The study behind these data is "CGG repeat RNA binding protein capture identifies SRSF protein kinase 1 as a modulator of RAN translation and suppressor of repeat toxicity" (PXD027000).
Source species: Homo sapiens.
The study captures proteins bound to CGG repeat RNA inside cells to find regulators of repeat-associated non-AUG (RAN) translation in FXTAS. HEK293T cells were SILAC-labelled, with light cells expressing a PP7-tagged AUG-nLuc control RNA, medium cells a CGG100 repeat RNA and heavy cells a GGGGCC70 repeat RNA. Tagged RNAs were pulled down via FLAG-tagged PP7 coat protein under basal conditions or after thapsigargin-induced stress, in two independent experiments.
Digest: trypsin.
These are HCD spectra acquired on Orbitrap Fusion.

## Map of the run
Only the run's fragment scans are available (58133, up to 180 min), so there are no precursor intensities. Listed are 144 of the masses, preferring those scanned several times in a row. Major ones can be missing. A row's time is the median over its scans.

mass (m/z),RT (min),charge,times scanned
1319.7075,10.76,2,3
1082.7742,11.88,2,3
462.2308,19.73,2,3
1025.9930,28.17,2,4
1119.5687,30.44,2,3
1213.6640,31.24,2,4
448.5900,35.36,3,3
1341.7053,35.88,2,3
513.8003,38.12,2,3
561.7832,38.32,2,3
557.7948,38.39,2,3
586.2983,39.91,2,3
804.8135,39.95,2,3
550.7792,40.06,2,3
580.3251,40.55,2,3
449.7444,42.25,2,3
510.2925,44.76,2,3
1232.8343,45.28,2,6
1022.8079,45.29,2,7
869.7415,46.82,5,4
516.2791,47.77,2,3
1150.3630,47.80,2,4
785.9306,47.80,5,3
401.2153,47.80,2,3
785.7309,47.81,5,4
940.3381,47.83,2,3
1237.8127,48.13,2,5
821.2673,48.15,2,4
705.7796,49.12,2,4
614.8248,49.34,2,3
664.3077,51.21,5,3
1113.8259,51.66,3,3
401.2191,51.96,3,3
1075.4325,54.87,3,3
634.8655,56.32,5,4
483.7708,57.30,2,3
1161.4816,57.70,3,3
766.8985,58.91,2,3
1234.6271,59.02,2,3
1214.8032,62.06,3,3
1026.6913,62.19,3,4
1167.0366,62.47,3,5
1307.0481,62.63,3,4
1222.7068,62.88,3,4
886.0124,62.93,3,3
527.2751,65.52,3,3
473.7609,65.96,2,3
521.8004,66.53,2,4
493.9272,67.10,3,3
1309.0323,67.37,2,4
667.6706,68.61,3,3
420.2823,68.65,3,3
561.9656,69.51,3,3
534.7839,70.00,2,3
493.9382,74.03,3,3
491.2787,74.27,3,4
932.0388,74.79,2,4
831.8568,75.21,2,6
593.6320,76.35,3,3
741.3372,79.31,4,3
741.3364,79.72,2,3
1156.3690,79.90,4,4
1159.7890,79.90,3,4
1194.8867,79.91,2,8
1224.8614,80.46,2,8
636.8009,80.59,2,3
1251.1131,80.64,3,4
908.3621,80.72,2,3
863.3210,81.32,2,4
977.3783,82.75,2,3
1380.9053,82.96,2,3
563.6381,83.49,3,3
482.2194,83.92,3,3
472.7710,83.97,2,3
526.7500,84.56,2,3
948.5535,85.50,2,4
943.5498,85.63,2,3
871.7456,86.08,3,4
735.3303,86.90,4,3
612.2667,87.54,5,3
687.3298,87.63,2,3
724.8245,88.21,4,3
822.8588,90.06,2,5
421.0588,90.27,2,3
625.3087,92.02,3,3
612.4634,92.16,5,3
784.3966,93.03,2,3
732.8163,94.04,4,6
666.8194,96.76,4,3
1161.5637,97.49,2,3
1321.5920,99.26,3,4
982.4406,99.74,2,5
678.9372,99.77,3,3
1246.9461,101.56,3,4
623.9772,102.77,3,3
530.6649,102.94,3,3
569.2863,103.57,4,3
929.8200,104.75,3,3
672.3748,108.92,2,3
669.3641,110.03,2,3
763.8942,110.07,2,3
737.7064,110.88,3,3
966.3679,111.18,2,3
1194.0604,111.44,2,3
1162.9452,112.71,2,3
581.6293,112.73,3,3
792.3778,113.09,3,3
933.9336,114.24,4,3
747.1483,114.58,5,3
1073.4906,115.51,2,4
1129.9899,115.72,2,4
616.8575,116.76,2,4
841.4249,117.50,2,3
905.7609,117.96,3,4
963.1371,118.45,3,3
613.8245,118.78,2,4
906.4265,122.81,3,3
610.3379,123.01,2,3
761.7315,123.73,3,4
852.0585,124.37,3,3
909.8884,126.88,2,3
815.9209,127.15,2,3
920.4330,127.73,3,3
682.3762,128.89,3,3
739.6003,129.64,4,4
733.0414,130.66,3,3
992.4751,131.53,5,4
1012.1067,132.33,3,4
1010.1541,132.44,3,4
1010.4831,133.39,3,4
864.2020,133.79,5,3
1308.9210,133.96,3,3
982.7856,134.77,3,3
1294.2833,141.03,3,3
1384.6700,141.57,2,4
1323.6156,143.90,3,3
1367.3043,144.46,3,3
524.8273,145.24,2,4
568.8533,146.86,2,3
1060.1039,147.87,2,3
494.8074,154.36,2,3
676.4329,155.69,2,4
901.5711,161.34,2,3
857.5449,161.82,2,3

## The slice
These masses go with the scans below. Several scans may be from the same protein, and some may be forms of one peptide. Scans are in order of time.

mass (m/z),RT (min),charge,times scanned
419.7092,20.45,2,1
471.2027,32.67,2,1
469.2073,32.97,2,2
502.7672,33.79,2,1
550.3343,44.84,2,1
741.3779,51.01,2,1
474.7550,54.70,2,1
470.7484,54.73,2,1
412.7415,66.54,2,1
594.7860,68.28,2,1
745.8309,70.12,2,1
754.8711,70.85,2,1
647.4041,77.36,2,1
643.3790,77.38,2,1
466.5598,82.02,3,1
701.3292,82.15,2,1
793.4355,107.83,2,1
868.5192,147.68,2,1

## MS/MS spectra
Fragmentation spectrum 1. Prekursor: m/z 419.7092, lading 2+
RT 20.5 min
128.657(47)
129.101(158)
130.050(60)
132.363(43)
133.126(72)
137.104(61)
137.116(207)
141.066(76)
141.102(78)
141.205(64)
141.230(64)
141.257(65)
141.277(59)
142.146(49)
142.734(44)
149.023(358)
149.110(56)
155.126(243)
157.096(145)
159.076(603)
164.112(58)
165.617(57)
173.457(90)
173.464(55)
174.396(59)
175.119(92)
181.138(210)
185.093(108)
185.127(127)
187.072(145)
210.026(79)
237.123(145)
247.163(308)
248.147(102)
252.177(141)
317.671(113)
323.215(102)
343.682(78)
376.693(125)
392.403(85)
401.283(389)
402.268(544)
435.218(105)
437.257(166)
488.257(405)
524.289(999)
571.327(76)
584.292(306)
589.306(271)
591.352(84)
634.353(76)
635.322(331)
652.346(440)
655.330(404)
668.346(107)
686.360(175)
Labelled peaks: 181.138: y1+, 252.177: y2+, 323.215: y3+, 437.257: y4+, 524.289: y5+, 652.346: y6+, 187.072: b2+, 164.112: y1-NH3+, 635.322: y6-NH3+, 317.671: y6-H2O++, 159.076: a2+
Best hit: DAQSNAAR(+6.02) (99%)

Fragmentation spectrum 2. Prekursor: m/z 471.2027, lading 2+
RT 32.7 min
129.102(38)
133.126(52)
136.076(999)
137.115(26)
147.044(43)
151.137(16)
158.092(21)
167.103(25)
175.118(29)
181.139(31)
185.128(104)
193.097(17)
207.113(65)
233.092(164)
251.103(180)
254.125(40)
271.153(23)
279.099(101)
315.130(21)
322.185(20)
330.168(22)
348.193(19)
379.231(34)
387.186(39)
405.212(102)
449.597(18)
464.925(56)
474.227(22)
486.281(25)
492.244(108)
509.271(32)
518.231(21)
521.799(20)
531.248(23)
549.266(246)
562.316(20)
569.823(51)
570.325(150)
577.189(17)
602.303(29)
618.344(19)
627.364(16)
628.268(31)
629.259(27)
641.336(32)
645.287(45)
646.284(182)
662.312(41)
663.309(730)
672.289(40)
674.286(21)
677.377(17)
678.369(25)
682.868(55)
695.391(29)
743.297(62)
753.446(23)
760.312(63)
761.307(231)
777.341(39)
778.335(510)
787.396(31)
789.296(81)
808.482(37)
Labelled peaks: 185.128: y1+, 348.193: y2+, 405.212: y3+, 492.244: y4+, 549.266: y5+, 663.309: y6+, 778.335: y7+, 279.099: b2+, 646.284: y6-NH3+, 761.307: y7-NH3+, 577.189: b6-NH3+, 251.103: a2+, 136.076: immonium Y
Best hit: YDNGSGYR(+10.01) (99%)

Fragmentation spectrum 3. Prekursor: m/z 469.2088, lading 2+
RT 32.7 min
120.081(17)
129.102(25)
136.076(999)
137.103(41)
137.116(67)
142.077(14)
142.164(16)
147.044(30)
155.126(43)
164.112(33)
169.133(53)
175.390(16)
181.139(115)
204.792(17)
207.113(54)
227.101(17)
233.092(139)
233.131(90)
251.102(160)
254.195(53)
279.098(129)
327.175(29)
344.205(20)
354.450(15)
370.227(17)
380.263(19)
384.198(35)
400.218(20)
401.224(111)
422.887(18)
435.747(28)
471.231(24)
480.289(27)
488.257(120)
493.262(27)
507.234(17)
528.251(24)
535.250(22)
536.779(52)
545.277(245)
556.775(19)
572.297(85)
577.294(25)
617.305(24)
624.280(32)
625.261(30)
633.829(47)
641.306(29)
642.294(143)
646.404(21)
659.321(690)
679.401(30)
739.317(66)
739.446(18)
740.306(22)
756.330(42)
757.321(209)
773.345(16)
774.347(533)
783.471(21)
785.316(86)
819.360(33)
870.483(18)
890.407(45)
Relative to scan 2, this peptide measures about 3.99 Da lighter. The peaks in common include scan 2's b2+. Moved by the same mass: scan 2's y1+ to 181.139, y2+ to 344.205, y3+ to 401.224, y4+ to 488.257, y5+ to 545.277.
Labelled peaks: 181.139: y1+, 344.205: y2+, 401.224: y3+, 488.257: y4+, 545.277: y5+, 659.321: y6+, 774.347: y7+, 279.098: b2+, 164.112: y1-NH3+, 327.175: y2-NH3+, 384.198: y3-NH3+, 471.231: y4-NH3+, 528.251: y5-NH3+, 641.306: y6-H2O+, 642.294: y6-NH3+, 756.330: y7-H2O+, 757.321: y7-NH3+, 251.102: a2+, 136.076: immonium Y
Best hit: YDNGSGYR(+6.02) (99%)

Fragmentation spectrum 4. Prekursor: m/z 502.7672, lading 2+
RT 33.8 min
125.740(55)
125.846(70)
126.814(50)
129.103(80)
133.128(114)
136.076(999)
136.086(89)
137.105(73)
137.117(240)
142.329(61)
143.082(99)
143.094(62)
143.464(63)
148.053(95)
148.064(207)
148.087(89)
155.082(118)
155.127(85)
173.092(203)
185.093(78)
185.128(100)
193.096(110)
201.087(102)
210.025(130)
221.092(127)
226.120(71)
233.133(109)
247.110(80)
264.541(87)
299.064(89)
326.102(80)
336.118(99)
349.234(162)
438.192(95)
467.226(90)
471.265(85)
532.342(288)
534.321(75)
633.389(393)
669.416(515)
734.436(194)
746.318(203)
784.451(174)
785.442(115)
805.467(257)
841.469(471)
Labelled peaks: 155.127: y1+, 349.234: y3+, 669.416: y6+, 784.451: y7+, 841.469: y8+, 221.092: b2+, 336.118: b3+, 137.117: y1-H2O+, 193.096: a2+, 136.076: immonium Y
Best hit: YGDGPR(+10.01)PPK(+8.01) (99%)

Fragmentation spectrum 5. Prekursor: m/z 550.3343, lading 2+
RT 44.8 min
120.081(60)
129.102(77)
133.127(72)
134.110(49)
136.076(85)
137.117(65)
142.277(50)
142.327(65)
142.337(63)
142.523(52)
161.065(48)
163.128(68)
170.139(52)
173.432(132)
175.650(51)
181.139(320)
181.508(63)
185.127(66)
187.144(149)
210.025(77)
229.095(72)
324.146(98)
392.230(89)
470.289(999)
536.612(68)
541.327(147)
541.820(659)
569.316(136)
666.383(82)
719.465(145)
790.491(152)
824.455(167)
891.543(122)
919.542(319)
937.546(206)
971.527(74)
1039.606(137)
Labelled peaks: 181.139: y1+, 666.383: y6+, 824.455: y8+, 937.546: y9+, 790.491: b8+, 919.542: b9+, 163.128: y1-H2O+, 891.543: a9+, 541.327: parent-H2O++, 541.820: parent-NH3++
Best hit: R(+6.02)ISAVSVAER(+6.02) (99%)

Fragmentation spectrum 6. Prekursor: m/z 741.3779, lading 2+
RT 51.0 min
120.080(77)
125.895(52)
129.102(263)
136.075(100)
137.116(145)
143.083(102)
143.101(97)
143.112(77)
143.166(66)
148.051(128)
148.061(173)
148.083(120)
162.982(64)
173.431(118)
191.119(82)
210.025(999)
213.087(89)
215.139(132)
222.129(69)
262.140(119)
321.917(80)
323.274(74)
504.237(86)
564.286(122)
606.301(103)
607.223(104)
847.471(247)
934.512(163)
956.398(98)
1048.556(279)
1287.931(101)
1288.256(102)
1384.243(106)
Labelled peaks: 564.286: y4+, 847.471: y7+, 934.512: y8+, 1048.556: y9+, 191.119: a2+, 120.080: immonium F
Best hit: AFSQNSGLINHQR(+10.01) (90%)

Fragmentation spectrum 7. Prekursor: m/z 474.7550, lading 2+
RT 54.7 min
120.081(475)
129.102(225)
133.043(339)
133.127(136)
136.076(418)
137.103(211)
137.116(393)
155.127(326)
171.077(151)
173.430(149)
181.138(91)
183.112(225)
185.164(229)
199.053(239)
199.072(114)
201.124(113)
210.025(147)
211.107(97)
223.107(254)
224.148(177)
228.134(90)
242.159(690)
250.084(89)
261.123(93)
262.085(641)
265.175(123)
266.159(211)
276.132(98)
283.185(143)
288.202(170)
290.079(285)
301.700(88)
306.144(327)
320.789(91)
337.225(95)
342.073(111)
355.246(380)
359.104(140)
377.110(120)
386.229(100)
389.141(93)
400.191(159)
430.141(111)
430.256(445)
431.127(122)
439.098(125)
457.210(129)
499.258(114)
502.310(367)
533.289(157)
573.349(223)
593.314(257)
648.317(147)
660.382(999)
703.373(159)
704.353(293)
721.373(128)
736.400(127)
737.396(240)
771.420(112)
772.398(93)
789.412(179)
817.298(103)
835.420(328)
Labelled peaks: 155.127: y1+, 283.185: y2+, 430.256: y3+, 593.314: y4+, 721.373: y5+, 835.420: y6+, 228.134: b2+, 137.116: y1-H2O+, 265.175: y2-H2O+, 266.159: y2-NH3+, 704.353: y5-NH3+, 211.107: b2-NH3+, 648.317: b5-H2O+, 120.081: immonium F, 136.076: immonium Y
Best hit: LNQYFQK(+8.01) (99%)

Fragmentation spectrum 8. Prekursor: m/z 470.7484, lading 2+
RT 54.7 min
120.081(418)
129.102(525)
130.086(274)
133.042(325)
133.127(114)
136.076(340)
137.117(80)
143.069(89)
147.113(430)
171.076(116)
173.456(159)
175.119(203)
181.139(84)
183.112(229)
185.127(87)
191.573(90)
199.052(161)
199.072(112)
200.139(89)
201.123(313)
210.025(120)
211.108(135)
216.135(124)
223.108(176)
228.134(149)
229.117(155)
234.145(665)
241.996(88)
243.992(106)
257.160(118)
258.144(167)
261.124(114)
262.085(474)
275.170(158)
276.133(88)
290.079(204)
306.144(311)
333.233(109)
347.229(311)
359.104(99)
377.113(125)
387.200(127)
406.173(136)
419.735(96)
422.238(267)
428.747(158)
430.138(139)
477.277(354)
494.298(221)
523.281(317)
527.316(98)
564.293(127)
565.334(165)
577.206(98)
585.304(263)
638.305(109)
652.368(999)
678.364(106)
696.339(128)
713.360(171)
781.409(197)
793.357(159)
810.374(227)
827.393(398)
Against scan 7, the neutral mass is about 8.01 Da lighter. The peaks in common include that scan's b2+. Moved by the same mass: that scan's y1+ to 147.113, y2+ to 275.170, y3+ to 422.238, y4+ to 585.304, y5+ to 713.360.
Labelled peaks: 147.113: y1+, 275.170: y2+, 422.238: y3+, 585.304: y4+, 713.360: y5+, 827.393: y6+, 228.134: b2+, 129.102: y1-H2O+, 130.086: y1-NH3+, 257.160: y2-H2O+, 258.144: y2-NH3+, 696.339: y5-NH3+, 810.374: y6-NH3+, 211.108: b2-NH3+, 200.139: a2+, 406.173: int. NQY, 120.081: immonium F, 136.076: immonium Y
Best hit: LNQYFQK (99%)

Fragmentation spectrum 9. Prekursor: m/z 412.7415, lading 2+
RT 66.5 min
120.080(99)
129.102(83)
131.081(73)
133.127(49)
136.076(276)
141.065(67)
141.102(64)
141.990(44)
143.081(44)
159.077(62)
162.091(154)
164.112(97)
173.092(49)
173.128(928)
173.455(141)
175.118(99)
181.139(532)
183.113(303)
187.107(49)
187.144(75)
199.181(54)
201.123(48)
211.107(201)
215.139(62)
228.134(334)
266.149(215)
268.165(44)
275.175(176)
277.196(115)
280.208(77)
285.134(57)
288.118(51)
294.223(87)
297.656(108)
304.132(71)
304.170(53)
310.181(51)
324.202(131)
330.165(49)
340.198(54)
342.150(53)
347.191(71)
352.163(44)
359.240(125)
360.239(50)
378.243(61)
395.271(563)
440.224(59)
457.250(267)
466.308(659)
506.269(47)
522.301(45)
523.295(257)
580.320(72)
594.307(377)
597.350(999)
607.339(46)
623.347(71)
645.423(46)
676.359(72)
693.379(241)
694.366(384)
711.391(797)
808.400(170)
Labelled peaks: 181.139: y1+, 294.223: y2+, 395.271: y3+, 466.308: y4+, 597.350: y5+, 711.391: y6+, 228.134: b2+, 164.112: y1-NH3+, 277.196: y2-NH3+, 378.243: y3-NH3+, 580.320: y5-NH3+, 693.379: y6-H2O+, 694.366: y6-NH3+, 347.191: y6-H2O++, 211.107: b2-NH3+, 342.150: b3-NH3+, 173.092: int. AT, 187.144: int. TL-CO, 215.139: int. TL, 304.132: int. MAT
Best hit: LNMATLR(+6.02) (99%)

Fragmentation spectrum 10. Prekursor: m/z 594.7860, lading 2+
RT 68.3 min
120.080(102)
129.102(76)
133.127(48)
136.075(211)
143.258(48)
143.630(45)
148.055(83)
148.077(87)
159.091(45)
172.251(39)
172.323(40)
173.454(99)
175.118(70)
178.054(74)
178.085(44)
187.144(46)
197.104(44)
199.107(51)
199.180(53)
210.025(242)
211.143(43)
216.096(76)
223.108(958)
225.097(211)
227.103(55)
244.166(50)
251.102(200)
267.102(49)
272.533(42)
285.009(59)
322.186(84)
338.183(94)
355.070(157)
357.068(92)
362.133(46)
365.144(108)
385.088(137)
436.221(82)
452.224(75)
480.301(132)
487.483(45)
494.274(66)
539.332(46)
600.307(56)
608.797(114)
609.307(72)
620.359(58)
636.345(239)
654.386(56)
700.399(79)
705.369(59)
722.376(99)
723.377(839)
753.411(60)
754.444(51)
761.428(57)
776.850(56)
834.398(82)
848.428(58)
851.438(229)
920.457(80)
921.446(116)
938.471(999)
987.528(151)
Labelled peaks: 175.118: y1+, 322.186: y2+, 636.345: y5+, 723.377: y6+, 851.438: y7+, 938.471: y8+, 251.102: b2+, 705.369: y6-H2O+, 834.398: y7-NH3+, 920.457: y8-H2O+, 921.446: y8-NH3+, 223.108: a2+, 216.096: int. SQ, 120.080: immonium F, 136.075: immonium Y
Best hit: SYSQSSNLFR (99%)

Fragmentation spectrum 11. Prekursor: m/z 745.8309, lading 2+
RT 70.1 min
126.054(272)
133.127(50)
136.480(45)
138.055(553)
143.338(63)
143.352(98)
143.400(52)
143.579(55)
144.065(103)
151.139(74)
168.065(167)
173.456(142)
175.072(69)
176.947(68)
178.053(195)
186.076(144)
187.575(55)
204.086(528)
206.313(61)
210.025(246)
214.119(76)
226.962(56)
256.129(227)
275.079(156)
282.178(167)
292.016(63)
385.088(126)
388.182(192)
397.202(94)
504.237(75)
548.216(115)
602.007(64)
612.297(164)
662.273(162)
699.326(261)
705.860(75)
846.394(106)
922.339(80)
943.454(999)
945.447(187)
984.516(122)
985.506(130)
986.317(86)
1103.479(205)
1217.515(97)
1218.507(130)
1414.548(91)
Labelled peaks: 151.139: y1+, 282.178: y2+, 397.202: y3+, 612.297: y5+, 699.326: y6+, 846.394: y7+, 943.454: y8+, 1103.479: y9+, 1217.515: y10+, 175.072: b2+, 388.182: b4+, 548.216: b5+, 133.127: y1-H2O+, 256.129: b3-H2O+, 662.273: int. PFSSQD
Best hit: SSVNC(+57.02)PFSSQDMK(+4.03) (99%)

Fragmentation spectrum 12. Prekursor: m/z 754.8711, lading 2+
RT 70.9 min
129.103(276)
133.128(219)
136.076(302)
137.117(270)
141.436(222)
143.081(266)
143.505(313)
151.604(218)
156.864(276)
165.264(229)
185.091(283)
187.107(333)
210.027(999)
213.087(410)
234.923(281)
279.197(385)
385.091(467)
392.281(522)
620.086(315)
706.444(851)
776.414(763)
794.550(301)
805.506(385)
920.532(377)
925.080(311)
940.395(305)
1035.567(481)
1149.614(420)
Labelled peaks: 279.197: y2+, 392.281: y3+, 706.444: y6+, 805.506: y7+, 920.532: y8+, 1035.567: y9+, 1149.614: y10+, 133.128: y1-H2O+, 213.087: b2-H2O+
Best hit: ETENDDVTNVIQK(+4.03) (99%)

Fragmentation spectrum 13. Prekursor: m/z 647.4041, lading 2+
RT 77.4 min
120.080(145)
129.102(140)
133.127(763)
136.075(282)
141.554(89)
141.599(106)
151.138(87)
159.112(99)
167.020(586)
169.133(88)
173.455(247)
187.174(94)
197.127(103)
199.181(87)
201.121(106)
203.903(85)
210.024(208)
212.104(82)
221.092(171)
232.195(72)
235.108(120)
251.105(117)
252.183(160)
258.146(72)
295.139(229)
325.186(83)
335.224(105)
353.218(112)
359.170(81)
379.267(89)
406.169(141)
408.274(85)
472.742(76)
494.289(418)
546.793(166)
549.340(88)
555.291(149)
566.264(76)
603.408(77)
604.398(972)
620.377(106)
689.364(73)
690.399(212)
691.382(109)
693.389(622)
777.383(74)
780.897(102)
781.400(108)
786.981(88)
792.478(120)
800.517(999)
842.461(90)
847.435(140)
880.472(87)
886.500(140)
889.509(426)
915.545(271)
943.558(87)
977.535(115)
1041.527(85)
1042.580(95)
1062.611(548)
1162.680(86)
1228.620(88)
Labelled peaks: 151.138: y1+, 252.183: y2+, 408.274: y4+, 604.398: y6+, 800.517: y8+, 915.545: y9+, 1062.611: y10+, 232.195: b2+, 379.267: b3+, 494.289: b4+, 943.558: b9+, 133.127: y1-H2O+, 258.146: int. GVT, 353.218: int. VPVG, 549.340: int. PVPVGV, 120.080: immonium F
Best hit: K(+4.03)VFDPVPVGVTK(+4.03) (99%)

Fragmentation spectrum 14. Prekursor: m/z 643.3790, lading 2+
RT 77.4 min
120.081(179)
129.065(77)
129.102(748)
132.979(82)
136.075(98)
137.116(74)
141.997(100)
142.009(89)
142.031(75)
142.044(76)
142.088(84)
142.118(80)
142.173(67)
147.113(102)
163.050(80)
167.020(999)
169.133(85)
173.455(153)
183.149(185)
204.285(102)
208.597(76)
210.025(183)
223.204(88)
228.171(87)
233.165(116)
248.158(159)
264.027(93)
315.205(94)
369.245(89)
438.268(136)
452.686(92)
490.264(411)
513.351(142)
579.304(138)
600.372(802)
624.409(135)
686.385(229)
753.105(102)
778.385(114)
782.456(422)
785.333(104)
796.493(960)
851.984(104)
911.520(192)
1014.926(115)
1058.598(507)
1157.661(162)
Labelled peaks: 147.113: y1+, 248.158: y2+, 600.372: y6+, 796.493: y8+, 911.520: y9+, 1058.598: y10+, 1157.661: y11+, 228.171: b2+, 490.264: b4+, 686.385: b6+, 129.102: y1-H2O+, 120.081: immonium F
Best hit: KVFDPVPVGVTK (99%)

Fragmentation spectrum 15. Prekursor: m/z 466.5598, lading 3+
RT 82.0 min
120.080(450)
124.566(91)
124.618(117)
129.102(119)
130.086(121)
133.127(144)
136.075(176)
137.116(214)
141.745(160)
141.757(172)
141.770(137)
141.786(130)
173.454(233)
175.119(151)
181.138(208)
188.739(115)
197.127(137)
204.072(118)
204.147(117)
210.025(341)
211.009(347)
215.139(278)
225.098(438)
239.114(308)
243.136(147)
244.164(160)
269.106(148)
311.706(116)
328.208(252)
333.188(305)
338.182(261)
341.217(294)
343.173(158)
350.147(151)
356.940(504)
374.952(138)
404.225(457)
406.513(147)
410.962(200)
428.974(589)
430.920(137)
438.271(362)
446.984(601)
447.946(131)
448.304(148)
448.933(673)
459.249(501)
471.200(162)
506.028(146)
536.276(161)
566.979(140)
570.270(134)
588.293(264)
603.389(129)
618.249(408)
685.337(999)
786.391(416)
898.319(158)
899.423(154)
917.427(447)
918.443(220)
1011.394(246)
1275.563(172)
Labelled peaks: 181.138: y1+, 328.208: y2+, 459.249: y3+, 588.293: y4+, 685.337: y5+, 343.173: y5++, 786.391: y6+, 917.427: y7+, 243.136: b2+, 570.270: y4-H2O+, 899.423: y7-H2O+, 215.139: a2+, 471.200: int. THMT, 120.080: immonium F
Best hit: LETHMTPEMFR(+6.02) (99%)

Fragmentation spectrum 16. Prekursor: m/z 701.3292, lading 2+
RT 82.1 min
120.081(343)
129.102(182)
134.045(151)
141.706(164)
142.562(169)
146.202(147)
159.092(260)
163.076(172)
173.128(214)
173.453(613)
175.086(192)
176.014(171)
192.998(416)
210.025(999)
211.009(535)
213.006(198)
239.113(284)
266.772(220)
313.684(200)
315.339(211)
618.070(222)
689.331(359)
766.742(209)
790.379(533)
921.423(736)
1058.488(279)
Compared with scan 15, this peptide measures about 3.99 Da heavier. Shifted by that mass: that scan's y5+ to 689.331, y6+ to 790.379, y7+ to 921.423.
Labelled peaks: 689.331: y5+, 790.379: y6+, 921.423: y7+, 1058.488: y8+, 120.081: immonium F
Best hit: LETHMTPEMFR(+10.01) (90%)

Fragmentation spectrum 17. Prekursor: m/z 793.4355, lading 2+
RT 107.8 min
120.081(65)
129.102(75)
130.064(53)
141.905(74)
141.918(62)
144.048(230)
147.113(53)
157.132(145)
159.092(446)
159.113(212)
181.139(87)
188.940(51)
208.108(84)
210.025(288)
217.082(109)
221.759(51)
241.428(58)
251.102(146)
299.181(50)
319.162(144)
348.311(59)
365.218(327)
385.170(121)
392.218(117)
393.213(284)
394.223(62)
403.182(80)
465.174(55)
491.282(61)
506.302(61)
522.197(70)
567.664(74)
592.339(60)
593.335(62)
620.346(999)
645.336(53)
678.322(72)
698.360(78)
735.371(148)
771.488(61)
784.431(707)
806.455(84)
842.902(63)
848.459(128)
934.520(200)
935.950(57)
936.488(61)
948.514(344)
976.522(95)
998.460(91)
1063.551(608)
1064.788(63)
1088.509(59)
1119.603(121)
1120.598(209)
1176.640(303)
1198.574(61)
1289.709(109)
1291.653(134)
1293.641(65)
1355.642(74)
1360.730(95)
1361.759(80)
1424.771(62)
Labelled peaks: 181.139: y1+, 620.346: y5+, 735.371: y6+, 848.459: y7+, 976.522: y8+, 1063.551: y9+, 1176.640: y10+, 1289.709: y11+, 1360.730: y12+, 208.108: b2-H2O+, 393.213: b4-NH3+, 506.302: b5-NH3+, 592.339: b6-H2O+, 593.335: b6-NH3+, 948.514: b9-H2O+, 784.431: parent-H2O++
Best hit: QPAIISQLDPVNER(+6.02) (99%)

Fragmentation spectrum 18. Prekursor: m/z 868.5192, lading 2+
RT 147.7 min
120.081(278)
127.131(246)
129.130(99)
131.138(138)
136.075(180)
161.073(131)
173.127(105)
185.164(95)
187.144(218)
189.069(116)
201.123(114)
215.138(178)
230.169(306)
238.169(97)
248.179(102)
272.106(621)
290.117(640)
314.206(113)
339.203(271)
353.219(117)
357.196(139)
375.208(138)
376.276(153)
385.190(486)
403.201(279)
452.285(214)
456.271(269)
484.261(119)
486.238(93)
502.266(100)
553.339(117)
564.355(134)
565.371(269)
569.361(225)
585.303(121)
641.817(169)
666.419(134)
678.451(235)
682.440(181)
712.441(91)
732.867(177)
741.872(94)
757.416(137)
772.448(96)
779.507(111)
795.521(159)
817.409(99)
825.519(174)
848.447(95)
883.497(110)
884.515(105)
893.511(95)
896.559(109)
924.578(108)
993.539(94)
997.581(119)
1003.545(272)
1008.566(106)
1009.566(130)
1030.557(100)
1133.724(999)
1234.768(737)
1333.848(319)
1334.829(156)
Labelled peaks: 238.169: y2+, 456.271: y4+, 569.361: y5+, 682.440: y6+, 795.521: y7+, 1133.724: y10+, 1234.768: y11+, 1333.848: y12+, 189.069: b2+, 290.117: b3+, 403.201: b4+, 502.266: b5+, 272.106: b3-H2O+, 385.190: b4-H2O+, 484.261: b5-H2O+, 585.303: b6-H2O+, 161.073: a2+, 375.208: a4+, 173.127: int. VT-CO, 187.144: int. TL-CO, 201.123: int. VT, 215.138: int. TL, 314.206: int. TLV, 339.203: int. PLQ, 452.285: int. PLQL, 565.371: int. PLQLL, 678.451: int. PLQLLL, 120.081: immonium F
Best hit: GMTLVTPLQLLLFASK(+4.03) (99%)

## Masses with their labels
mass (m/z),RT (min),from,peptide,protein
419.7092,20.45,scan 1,DAQSNAAR(+6.02),DHX9
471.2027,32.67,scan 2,YDNGSGYR(+10.01),DHX9
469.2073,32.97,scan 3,YDNGSGYR(+6.02),DHX9
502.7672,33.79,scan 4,YGDGPR(+10.01)PPK(+8.01),DHX9
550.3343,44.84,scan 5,R(+6.02)ISAVSVAER(+6.02),DHX9
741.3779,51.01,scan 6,AFSQNSGLINHQR(+10.01),ZNF24
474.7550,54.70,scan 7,LNQYFQK(+8.01),DHX9
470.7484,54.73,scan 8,LNQYFQK,DHX9
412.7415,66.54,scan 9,LNMATLR(+6.02),DHX9
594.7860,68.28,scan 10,SYSQSSNLFR,ZNF24
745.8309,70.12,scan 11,SSVNC(+57.02)PFSSQDMK(+4.03),DHX9
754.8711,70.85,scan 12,ETENDDVTNVIQK(+4.03),IPO8
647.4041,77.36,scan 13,K(+4.03)VFDPVPVGVTK(+4.03),DHX9
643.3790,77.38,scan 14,KVFDPVPVGVTK,DHX9
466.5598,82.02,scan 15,LETHMTPEMFR(+6.02),DHX9
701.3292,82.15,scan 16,LETHMTPEMFR(+10.01),DHX9
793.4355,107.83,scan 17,QPAIISQLDPVNER(+6.02),DHX9
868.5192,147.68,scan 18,GMTLVTPLQLLLFASK(+4.03),DHX9

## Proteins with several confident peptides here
- Scans 1, 2, 3, 4, 5, 7, 8, 9, 11, 13, 14, 15, 16, 17 and 18: 11 peptides of ATP-dependent RNA helicase A (DHX9, Q08211). These scans cover residues 56-63, 185-191, 447-456, 697-708, 785-795, 945-951, 1025-1037, 1058-1073, 1117-1130, 1155-1163 and 1167-1174 of its 1270 residues.
- Scans 6 and 10: 2 peptides of Zinc finger protein 24 (ZNF24, P17028). These scans cover residues 315-327 and 343-352 of its 368 residues.